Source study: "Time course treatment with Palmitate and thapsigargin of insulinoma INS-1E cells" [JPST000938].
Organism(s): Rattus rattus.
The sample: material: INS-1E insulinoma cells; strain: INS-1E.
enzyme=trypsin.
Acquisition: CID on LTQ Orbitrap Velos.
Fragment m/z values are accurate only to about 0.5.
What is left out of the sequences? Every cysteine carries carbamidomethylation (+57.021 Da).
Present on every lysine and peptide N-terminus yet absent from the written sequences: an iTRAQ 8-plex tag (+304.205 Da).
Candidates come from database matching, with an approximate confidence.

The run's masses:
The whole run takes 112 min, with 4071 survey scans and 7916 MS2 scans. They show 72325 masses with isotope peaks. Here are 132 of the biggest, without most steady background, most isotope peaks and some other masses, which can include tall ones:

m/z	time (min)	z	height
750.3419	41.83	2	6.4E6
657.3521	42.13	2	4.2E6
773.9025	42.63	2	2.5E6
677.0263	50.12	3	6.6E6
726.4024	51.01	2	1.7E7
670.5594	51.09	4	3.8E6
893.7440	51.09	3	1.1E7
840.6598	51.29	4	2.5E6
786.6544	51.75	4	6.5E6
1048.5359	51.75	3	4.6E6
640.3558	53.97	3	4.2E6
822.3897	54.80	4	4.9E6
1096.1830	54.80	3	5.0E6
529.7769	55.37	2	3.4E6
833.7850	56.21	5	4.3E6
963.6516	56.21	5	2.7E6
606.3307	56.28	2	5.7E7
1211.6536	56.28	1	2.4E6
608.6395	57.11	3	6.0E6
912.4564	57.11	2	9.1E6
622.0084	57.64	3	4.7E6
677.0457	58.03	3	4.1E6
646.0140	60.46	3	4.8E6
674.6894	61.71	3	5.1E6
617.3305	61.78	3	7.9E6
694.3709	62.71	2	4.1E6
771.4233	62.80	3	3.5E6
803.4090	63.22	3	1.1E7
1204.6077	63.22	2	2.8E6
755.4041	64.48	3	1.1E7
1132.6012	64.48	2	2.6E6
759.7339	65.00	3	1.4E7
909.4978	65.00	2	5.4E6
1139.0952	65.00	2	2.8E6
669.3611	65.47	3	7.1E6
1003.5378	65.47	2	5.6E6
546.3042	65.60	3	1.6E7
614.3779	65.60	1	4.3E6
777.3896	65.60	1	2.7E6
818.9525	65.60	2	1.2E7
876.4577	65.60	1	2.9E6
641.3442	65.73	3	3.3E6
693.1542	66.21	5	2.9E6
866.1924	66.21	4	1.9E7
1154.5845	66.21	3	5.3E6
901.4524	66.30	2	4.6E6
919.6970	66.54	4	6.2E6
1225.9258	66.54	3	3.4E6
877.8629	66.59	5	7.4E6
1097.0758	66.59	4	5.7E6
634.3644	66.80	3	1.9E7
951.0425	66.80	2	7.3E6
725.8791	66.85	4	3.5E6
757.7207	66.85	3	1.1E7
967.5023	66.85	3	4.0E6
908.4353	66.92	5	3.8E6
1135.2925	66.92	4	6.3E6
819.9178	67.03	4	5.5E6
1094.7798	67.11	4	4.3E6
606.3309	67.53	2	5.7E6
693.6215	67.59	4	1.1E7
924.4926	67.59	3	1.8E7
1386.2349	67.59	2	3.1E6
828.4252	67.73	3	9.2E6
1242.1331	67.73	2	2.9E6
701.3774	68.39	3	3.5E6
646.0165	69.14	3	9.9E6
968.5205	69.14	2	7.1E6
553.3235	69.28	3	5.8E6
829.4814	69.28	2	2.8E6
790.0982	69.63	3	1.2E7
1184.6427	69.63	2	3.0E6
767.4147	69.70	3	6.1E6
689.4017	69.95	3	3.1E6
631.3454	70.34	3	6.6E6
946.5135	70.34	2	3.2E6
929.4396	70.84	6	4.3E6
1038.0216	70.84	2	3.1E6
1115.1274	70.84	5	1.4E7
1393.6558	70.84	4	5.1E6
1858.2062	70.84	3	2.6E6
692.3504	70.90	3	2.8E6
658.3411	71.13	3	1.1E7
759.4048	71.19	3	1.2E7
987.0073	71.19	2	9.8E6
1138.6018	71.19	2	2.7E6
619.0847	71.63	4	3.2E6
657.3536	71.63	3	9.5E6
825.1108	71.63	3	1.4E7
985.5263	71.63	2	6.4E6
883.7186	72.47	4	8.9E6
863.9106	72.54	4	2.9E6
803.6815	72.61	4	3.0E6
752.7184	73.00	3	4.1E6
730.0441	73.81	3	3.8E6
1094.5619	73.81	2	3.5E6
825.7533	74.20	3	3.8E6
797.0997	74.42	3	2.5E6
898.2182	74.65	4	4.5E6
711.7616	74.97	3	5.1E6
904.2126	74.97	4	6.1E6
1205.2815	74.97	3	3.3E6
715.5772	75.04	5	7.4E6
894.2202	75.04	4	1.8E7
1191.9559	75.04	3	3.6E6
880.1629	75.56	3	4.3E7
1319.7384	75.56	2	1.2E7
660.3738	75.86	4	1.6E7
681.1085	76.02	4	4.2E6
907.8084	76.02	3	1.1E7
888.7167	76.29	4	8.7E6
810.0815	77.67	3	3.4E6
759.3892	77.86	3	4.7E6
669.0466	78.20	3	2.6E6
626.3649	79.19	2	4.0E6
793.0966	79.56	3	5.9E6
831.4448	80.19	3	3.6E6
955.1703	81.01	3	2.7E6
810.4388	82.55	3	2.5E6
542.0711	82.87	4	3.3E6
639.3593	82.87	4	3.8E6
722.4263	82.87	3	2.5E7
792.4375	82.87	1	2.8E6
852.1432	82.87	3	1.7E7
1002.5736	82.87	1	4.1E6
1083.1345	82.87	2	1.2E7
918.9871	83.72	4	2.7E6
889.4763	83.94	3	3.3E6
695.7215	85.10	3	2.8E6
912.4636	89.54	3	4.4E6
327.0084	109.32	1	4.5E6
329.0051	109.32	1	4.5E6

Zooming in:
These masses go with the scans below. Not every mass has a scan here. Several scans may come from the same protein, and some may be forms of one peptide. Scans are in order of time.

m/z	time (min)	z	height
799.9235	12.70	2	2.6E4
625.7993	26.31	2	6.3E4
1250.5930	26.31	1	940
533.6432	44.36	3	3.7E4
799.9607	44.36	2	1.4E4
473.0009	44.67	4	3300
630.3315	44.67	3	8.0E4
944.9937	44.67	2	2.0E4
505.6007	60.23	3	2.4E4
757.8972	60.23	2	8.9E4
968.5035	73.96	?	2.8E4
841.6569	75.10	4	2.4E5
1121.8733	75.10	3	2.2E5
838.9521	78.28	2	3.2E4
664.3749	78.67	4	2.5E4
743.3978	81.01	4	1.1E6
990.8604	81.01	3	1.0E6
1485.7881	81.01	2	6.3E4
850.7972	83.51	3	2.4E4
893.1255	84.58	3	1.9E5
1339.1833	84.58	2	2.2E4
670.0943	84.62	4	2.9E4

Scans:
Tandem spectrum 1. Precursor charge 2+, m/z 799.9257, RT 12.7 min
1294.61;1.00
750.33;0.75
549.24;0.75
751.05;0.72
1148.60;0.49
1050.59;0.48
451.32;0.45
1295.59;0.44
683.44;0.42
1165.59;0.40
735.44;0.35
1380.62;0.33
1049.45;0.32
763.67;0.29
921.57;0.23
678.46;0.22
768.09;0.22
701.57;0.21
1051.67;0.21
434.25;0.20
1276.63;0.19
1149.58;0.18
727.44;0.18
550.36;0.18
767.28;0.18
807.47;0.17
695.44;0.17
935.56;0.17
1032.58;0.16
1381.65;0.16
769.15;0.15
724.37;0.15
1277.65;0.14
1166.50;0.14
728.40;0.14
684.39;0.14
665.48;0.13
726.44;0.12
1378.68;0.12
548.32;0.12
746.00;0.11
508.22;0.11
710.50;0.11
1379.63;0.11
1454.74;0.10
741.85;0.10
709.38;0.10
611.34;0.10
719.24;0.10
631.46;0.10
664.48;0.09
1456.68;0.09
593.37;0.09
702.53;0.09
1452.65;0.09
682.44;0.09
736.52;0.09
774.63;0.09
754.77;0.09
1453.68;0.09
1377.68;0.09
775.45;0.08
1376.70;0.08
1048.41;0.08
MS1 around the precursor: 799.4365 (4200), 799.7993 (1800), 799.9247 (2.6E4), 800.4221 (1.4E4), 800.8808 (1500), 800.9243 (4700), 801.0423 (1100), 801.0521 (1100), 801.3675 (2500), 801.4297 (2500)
What it could be:
  EDEEQNVK 0.99
From: Coiled-coil domain-containing protein 93 (Ccdc93, Q5BJT7, Rattus norvegicus)
What each peak is:
mz,ion
549.24,b2
1148.60,b7
1050.59,y6
451.32,y1
1165.59,y7
1049.45,b6
921.57,y5
678.46,b3
1051.67,y6 13C
434.25,b1
1149.58,b7 13C
550.36,y2
807.47,b4
935.56,b5
1032.58,y6-H2O
1166.50,y7 13C
664.48,y3

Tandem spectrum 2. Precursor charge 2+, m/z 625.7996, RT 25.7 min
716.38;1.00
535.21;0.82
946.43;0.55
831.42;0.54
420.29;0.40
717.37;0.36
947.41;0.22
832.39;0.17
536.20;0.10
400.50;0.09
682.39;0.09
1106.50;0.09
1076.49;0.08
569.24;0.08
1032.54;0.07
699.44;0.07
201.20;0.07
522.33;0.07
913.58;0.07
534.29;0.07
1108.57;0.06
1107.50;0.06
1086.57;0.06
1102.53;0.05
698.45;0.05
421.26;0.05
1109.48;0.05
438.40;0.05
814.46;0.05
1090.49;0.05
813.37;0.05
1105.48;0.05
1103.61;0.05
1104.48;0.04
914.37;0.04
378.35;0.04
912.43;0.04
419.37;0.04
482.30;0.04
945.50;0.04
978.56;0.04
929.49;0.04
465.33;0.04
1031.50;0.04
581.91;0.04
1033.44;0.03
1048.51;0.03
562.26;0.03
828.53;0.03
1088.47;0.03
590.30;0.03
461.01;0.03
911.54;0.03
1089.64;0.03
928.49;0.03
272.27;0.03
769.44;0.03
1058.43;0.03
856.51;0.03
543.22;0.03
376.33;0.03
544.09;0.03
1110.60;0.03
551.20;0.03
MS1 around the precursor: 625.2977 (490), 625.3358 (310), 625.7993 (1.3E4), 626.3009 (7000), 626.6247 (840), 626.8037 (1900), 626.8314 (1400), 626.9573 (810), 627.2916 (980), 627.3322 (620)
What it could be:
  DDFSSGYR 0.99
From: Eukaryotic translation initiation factor 4H (Eif4h, Q5XI72, Rattus norvegicus)
What each peak is:
mz,ion
716.38,y6
535.21,b2
831.42,y7
420.29,b1
717.37,y6 13C
832.39,y7 13C
536.20,b2 13C
682.39,b3
1076.49,b7
569.24,y5
699.44,y6-NH3
913.58,b6
698.45,y6-H2O
421.26,b1 13C
814.46,y7-NH3
813.37,y7-H2O
482.30,y4
465.33,y4-NH3
1048.51,a7
769.44,b4
1058.43,b7-H2O
856.51,b5
551.20,y5-H2O

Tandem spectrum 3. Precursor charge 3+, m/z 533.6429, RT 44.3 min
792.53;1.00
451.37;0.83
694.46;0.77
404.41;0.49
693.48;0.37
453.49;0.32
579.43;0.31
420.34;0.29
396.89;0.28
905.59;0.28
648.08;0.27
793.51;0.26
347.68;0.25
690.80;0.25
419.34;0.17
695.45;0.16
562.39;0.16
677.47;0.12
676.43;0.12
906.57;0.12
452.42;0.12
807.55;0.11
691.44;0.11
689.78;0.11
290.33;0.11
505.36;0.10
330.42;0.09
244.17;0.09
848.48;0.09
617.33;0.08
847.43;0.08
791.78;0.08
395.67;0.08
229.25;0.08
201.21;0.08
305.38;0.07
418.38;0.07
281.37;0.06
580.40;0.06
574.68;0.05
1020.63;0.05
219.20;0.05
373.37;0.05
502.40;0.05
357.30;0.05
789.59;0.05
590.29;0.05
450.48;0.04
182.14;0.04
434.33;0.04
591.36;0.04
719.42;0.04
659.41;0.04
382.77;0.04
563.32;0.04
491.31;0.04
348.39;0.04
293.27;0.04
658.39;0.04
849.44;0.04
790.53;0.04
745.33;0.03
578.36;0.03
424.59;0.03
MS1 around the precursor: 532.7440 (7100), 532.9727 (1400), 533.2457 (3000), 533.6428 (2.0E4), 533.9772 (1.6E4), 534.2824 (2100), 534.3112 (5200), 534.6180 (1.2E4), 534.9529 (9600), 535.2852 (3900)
What it could be:
  VSSDVIDQK 0.99
From: Eukaryotic translation initiation factor 3 subunit L (Eif3l, A0A8I5ZLD0, Rattus norvegicus)
What each peak is:
mz,ion
792.53,b5
451.37,y1
694.46,y3
404.41,y4++ or b1
693.48,b4
453.49,b6++
579.43,y2
396.89,b5++
905.59,b6
793.51,b5 13C
347.68,b4++ or y3++
695.45,y3 13C
562.39,y2-NH3
677.47,y3-NH3
676.43,y3-H2O
452.42,y1 13C
807.55,y4
580.40,y2 13C
1020.63,b7
434.33,y1-NH3
563.32,y2-NH3 13C
491.31,b2
578.36,b3

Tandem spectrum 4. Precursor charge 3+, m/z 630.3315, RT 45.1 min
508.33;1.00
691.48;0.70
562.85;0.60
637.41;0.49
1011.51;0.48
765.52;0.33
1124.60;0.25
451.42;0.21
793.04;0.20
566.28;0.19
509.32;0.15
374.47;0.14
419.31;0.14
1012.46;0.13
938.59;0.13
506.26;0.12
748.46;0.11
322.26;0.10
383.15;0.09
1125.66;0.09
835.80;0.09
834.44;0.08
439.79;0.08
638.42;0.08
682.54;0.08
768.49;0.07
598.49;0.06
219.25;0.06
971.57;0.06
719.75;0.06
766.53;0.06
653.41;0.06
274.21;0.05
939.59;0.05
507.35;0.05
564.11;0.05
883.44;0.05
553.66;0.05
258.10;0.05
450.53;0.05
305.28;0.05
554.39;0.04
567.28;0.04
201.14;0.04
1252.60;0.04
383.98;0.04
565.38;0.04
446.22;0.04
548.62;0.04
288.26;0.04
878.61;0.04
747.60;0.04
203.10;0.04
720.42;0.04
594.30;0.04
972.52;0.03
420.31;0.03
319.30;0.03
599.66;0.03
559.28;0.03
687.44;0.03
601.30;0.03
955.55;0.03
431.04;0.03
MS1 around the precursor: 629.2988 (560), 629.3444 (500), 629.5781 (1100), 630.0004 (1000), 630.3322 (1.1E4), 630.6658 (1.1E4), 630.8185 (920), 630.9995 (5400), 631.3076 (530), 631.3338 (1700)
What it could be:
  NFSDN[Deamidated]QLQEGK 0.95
From: Transgelin-2 (Tagln2, Q5XFX0, Rattus norvegicus)
What each peak is:
mz,ion
508.33,y2
691.48,b9++
562.85,b7++
637.41,y3
1011.51,b6
765.52,y4
1124.60,b7
451.42,y1
566.28,b2
509.32,y2 13C
419.31,b1
1012.46,b6 13C
506.26,b6++
748.46,y4-NH3
383.15,y4++
1125.66,b7 13C
439.79,y5++
638.42,y3 13C
768.49,b4
766.53,y4 13C
653.41,b3
883.44,b5
567.28,b2 13C
1252.60,b8
878.61,y5
420.31,b1 13C
319.30,y3++

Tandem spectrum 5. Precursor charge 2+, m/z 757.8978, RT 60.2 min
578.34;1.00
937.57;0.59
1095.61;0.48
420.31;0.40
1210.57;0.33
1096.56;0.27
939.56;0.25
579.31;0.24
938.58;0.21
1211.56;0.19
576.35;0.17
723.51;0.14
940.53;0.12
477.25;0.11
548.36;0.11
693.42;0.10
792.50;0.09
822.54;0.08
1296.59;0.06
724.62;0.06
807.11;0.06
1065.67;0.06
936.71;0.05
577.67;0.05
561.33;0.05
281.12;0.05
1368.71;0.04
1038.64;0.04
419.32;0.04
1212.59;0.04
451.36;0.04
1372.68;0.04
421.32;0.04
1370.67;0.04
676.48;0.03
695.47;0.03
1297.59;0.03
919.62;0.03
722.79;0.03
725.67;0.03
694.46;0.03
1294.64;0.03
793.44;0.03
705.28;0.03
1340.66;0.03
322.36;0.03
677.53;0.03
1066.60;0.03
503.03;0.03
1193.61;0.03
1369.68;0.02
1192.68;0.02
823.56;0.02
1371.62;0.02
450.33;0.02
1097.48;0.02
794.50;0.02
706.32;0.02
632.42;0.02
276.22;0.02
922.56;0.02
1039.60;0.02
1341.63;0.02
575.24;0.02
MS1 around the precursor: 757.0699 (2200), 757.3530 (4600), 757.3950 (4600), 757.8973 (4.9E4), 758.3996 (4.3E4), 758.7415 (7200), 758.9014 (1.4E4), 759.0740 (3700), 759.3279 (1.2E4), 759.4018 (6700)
What it could be:
  N[Deamidated]GVFVDGAFQR 0.98
From: Forkhead box protein K1 (Foxk1, D3ZU55, Rattus norvegicus)
What each peak is:
mz,ion
578.34,y5
937.57,b6
1095.61,y10
420.31,b1
1096.56,y10 13C
939.56,y8
579.31,y5 13C
938.58,b6 13C
576.35,b3
723.51,b4
940.53,y8 13C
477.25,b2
548.36,a3
693.42,y6
792.50,y7
822.54,b5
724.62,b4 13C
1065.67,b8
561.33,y5-NH3
1038.64,y9
421.32,b1 13C
695.47,a4
919.62,b6-H2O
694.46,y6 13C
793.44,y7 13C
1340.66,b10
1066.60,b8 13C
823.56,b5 13C
450.33,y3
922.56,y8-NH3
1039.60,y9 13C
1341.63,b10 13C

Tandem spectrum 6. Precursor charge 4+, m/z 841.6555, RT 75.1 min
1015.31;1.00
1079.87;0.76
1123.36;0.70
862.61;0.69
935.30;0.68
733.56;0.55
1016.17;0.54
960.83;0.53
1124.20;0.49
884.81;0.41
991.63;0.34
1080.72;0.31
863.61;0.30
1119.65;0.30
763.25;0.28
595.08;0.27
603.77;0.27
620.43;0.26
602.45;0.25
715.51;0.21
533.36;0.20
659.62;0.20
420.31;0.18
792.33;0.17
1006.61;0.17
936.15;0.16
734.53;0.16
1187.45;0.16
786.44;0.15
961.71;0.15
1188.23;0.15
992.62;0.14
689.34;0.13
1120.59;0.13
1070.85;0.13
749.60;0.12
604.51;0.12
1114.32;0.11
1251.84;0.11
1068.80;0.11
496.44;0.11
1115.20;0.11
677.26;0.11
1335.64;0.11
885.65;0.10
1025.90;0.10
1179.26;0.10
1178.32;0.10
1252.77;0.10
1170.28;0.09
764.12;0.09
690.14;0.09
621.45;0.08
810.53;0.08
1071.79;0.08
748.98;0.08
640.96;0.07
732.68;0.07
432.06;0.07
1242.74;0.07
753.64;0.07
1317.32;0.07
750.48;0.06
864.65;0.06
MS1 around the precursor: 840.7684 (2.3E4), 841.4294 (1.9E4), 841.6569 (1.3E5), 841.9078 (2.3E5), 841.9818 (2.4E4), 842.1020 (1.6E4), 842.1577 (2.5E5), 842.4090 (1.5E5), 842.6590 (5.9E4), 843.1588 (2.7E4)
What it could be:
  DLSIEEQSECTQDFYQNVAERLQTR 0.99
From: RAB guanine nucleotide exchange factor 1 (Rabgef1, A0A8I6ABA8, Rattus norvegicus)
What each peak is:
mz,ion
1015.31,y16++
1079.87,y17++
1123.36,y18++
862.61,b5
935.30,y15++
733.56,b4
884.81,y14++
991.63,b6
863.61,b5 13C
1119.65,b7
763.25,y12++
620.43,b3
602.45,b3-H2O
715.51,b4-H2O
533.36,b2
420.31,b1
734.53,b4 13C
1187.45,y19++ or b17-H2O++
992.62,b6 13C
1120.59,b7 13C
1251.84,y20++
677.26,y16+++
1335.64,b9
621.45,b3 13C
1242.74,y20-H2O++

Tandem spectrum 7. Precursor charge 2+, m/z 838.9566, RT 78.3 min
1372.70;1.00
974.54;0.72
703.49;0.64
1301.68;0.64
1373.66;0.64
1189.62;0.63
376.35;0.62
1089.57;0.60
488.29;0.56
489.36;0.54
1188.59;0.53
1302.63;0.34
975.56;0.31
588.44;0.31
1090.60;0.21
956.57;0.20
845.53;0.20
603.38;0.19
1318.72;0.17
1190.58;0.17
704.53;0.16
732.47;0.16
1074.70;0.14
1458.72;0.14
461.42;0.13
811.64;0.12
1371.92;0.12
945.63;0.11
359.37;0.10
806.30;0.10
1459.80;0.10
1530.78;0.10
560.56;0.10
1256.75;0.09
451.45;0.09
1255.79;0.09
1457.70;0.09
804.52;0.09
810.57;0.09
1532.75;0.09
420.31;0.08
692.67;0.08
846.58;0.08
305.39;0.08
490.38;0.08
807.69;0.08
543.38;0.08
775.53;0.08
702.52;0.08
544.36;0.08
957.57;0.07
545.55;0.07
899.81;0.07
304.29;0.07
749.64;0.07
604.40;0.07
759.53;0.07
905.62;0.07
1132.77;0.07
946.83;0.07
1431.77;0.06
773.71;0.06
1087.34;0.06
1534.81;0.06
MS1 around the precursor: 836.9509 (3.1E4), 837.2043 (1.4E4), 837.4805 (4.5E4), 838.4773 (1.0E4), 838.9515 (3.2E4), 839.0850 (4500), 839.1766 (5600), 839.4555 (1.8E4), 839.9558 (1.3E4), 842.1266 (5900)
What it could be:
  DLGLEVEELAER 0.40
From: RCG49591 (Pcdhb2, A6J358, Rattus norvegicus), if the peptide is right
What each peak is:
mz,ion
974.54,y8
703.49,b4
1189.62,b8
488.29,y4
975.56,y8 13C
956.57,y8-H2O
845.53,y7
1190.58,b8 13C
704.53,b4 13C
804.52,a5
420.31,b1
846.58,y7 13C
304.29,y2

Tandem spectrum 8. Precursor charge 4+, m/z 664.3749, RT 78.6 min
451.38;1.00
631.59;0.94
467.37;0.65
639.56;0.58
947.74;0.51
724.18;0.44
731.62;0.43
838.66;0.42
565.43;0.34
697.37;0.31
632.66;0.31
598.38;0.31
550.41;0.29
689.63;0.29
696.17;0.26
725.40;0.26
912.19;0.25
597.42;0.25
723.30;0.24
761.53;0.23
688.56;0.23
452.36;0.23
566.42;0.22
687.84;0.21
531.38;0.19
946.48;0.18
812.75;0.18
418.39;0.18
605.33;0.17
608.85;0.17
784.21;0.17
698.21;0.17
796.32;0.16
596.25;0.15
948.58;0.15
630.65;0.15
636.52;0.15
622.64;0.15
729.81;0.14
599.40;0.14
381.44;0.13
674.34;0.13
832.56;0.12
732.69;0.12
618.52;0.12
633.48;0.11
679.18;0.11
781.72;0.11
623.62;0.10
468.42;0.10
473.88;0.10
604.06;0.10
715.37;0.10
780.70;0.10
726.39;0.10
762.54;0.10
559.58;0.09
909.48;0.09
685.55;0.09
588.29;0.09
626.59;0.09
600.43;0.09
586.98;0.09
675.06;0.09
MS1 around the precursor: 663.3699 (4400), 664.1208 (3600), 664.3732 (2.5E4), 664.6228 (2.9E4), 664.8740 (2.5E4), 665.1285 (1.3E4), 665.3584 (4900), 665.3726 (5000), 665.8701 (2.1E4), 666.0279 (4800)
What it could be: no peptide assigned

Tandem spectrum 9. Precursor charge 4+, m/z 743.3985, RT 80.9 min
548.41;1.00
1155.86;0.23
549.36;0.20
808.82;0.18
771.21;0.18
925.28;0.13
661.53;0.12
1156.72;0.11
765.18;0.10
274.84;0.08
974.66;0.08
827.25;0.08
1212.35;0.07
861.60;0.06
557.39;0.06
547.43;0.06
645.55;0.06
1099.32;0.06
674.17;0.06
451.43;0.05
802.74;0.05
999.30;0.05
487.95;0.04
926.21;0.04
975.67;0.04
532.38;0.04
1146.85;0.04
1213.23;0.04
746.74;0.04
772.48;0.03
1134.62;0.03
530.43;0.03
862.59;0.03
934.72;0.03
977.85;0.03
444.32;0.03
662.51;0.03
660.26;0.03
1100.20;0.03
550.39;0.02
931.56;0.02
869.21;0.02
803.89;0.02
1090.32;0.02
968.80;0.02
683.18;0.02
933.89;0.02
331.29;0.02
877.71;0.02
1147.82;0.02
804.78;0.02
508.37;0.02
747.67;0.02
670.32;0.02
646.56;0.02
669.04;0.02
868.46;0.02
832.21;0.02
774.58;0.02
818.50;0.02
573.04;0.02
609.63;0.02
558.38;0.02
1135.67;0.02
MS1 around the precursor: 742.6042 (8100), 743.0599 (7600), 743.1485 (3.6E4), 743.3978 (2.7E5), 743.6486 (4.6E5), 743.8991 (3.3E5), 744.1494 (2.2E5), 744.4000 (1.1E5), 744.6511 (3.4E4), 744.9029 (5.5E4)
What it could be:
  NLITDICTEQCTLSDQLLPK 0.99
From: Nck-associated protein 1 (Nckap1, P55161, Rattus norvegicus)
What each peak is:
mz,ion
548.41,y2
1155.86,b17++
549.36,y2 13C
925.28,b13-H2O++
661.53,y3
274.84,y2++
974.66,b6
861.60,b5
645.55,b3
451.43,y1
999.30,y14++
975.67,b6 13C
532.38,b2
1134.62,b7
530.43,y2-H2O
862.59,b5 13C
662.51,y3 13C
331.29,y3++
646.56,b3 13C
774.58,y4
1135.67,b7 13C

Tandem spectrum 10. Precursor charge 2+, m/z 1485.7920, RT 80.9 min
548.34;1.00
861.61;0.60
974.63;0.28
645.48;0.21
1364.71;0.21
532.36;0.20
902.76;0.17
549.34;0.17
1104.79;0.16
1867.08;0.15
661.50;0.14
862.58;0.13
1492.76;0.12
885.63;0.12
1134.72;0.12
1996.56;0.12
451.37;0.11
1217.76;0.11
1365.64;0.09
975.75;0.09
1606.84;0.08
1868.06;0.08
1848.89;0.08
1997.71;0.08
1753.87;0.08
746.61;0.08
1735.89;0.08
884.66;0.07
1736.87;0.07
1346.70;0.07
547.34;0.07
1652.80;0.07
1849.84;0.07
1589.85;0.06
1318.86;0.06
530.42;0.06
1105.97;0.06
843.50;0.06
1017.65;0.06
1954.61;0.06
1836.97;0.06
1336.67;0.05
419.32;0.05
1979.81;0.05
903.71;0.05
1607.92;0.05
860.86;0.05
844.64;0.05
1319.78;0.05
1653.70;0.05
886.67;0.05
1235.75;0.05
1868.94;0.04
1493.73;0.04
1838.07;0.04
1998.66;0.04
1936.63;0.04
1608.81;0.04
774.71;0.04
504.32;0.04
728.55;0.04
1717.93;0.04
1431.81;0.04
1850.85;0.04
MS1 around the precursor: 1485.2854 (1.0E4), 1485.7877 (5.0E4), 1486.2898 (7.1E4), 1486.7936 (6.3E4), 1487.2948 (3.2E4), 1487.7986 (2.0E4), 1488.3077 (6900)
The same neutral mass as scan 9, in a different charge state and at about the same time. Recurring here: that scan's b3, b5, b6, b7, y1, y2, y3 and y4.
What it could be:
  NLITDICTEQCTLSDQLLPK 0.99
From: Nck-associated protein 1 (Nckap1, P55161, Rattus norvegicus)
What each peak is:
mz,ion
548.34,y2
861.61,b5
974.63,b6
645.48,b3
1364.71,b9
532.36,b2
902.76,y5
549.34,y2 13C
1104.79,y7
1867.08,b13
661.50,y3
862.58,b5 13C
1492.76,b10
885.63,y5-NH3
1134.72,b7
451.37,y1
1217.76,y8
1365.64,b9 13C
975.75,b6 13C
1606.84,y11
1868.06,b13 13C
1848.89,b13-H2O
1753.87,b12
746.61,b4
884.66,y5-H2O
1346.70,b9-H2O
1652.80,b11
1589.85,y11-NH3
1318.86,y9
530.42,y2-H2O
1105.97,y7 13C
843.50,b5-H2O
1017.65,y6
1836.97,y13
1336.67,a9
419.32,b1
903.71,y5 13C
1607.92,y11 13C
1319.78,y9 13C
1653.70,b11 13C
886.67,y5-NH3 13C
1235.75,b8
1493.73,b10 13C
1838.07,y13 13C
774.71,y4
504.32,a2
728.55,b4-H2O
1717.93,y12-H2O

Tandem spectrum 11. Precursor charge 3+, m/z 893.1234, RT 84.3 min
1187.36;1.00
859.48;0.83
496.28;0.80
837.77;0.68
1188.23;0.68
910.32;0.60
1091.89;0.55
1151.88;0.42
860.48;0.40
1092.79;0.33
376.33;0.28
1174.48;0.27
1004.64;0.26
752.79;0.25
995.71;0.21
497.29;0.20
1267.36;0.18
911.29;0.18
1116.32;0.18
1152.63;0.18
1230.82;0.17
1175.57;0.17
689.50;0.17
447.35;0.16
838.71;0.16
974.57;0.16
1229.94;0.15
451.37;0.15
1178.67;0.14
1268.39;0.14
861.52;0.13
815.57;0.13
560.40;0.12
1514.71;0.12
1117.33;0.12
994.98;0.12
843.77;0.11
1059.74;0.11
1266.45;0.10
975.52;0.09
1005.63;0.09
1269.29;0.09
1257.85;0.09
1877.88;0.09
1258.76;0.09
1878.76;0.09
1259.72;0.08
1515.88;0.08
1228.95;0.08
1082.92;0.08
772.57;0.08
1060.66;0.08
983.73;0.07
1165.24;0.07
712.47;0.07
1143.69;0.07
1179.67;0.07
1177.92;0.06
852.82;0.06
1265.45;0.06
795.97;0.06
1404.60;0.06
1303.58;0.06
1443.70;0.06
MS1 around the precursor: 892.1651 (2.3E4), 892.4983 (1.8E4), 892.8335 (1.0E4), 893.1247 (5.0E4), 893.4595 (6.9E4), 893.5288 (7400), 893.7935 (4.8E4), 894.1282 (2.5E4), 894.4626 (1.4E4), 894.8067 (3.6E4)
What it could be:
  AALETVDRLTESLDFTDYASR 0.99
From: Serine/threonine-protein kinase mTOR (Mtor, P42346, Rattus norvegicus)
What each peak is:
mz,ion
859.48,y7
496.28,y4
837.77,y14++
910.32,b14++
1091.89,b17++
1151.88,y20++
860.48,y7 13C
376.33,b1
1174.48,y10
1004.64,b7
752.79,b11++
497.29,y4 13C
1116.32,y19++
1175.57,y10 13C
689.50,b4
447.35,b2
974.57,y8
560.40,b3
994.98,y17++
843.77,b13-H2O++
1059.74,y18++
975.52,y8 13C
1005.63,b7 13C
772.57,b5-H2O
983.73,b15++
712.47,y6
1143.69,b8-NH3
852.82,b13++
795.97,b12++
1404.60,y12
1303.58,y11

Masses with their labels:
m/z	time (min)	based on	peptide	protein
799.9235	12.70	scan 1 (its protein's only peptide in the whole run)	EDEEQNVK	Ccdc93 (rests on one peptide)
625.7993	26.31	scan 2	DDFSSGYR	Eif4h
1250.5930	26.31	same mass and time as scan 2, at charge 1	DDFSSGYR	Eif4h
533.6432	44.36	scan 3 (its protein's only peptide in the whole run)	VSSDVIDQK	Eif3l (rests on one peptide)
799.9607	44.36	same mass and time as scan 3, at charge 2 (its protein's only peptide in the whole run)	VSSDVIDQK	Eif3l (rests on one peptide)
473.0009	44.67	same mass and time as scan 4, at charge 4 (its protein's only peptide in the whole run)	NFSDN[Deamidated]QLQEGK	Tagln2 (rests on one peptide)
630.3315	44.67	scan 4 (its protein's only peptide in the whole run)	NFSDN[Deamidated]QLQEGK	Tagln2 (rests on one peptide)
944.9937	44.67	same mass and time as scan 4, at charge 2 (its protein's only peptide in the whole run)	NFSDN[Deamidated]QLQEGK	Tagln2 (rests on one peptide)
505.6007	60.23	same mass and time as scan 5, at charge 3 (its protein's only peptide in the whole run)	N[Deamidated]GVFVDGAFQR	Foxk1 (rests on one peptide)
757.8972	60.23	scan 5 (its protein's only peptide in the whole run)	N[Deamidated]GVFVDGAFQR	Foxk1 (rests on one peptide)
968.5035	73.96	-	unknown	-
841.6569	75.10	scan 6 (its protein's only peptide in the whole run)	DLSIEEQSECTQDFYQNVAERLQTR	Rabgef1 (rests on one peptide)
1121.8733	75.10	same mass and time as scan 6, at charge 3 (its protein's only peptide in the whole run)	DLSIEEQSECTQDFYQNVAERLQTR	Rabgef1 (rests on one peptide)
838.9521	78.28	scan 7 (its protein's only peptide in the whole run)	DLGLEVEELAER (only a guess)	Pcdhb2, if the peptide is right (rests on one peptide)
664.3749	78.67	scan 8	unknown	-
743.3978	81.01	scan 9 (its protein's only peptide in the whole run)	NLITDICTEQCTLSDQLLPK	Nckap1 (rests on one peptide)
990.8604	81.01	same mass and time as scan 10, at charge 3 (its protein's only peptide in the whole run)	NLITDICTEQCTLSDQLLPK	Nckap1 (rests on one peptide)
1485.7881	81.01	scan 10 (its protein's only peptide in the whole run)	NLITDICTEQCTLSDQLLPK	Nckap1 (rests on one peptide)
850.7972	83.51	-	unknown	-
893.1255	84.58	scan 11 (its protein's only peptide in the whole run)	AALETVDRLTESLDFTDYASR	Mtor (rests on one peptide)
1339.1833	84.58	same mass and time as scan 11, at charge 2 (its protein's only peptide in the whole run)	AALETVDRLTESLDFTDYASR	Mtor (rests on one peptide)
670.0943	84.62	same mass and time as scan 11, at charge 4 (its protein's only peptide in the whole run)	AALETVDRLTESLDFTDYASR	Mtor (rests on one peptide)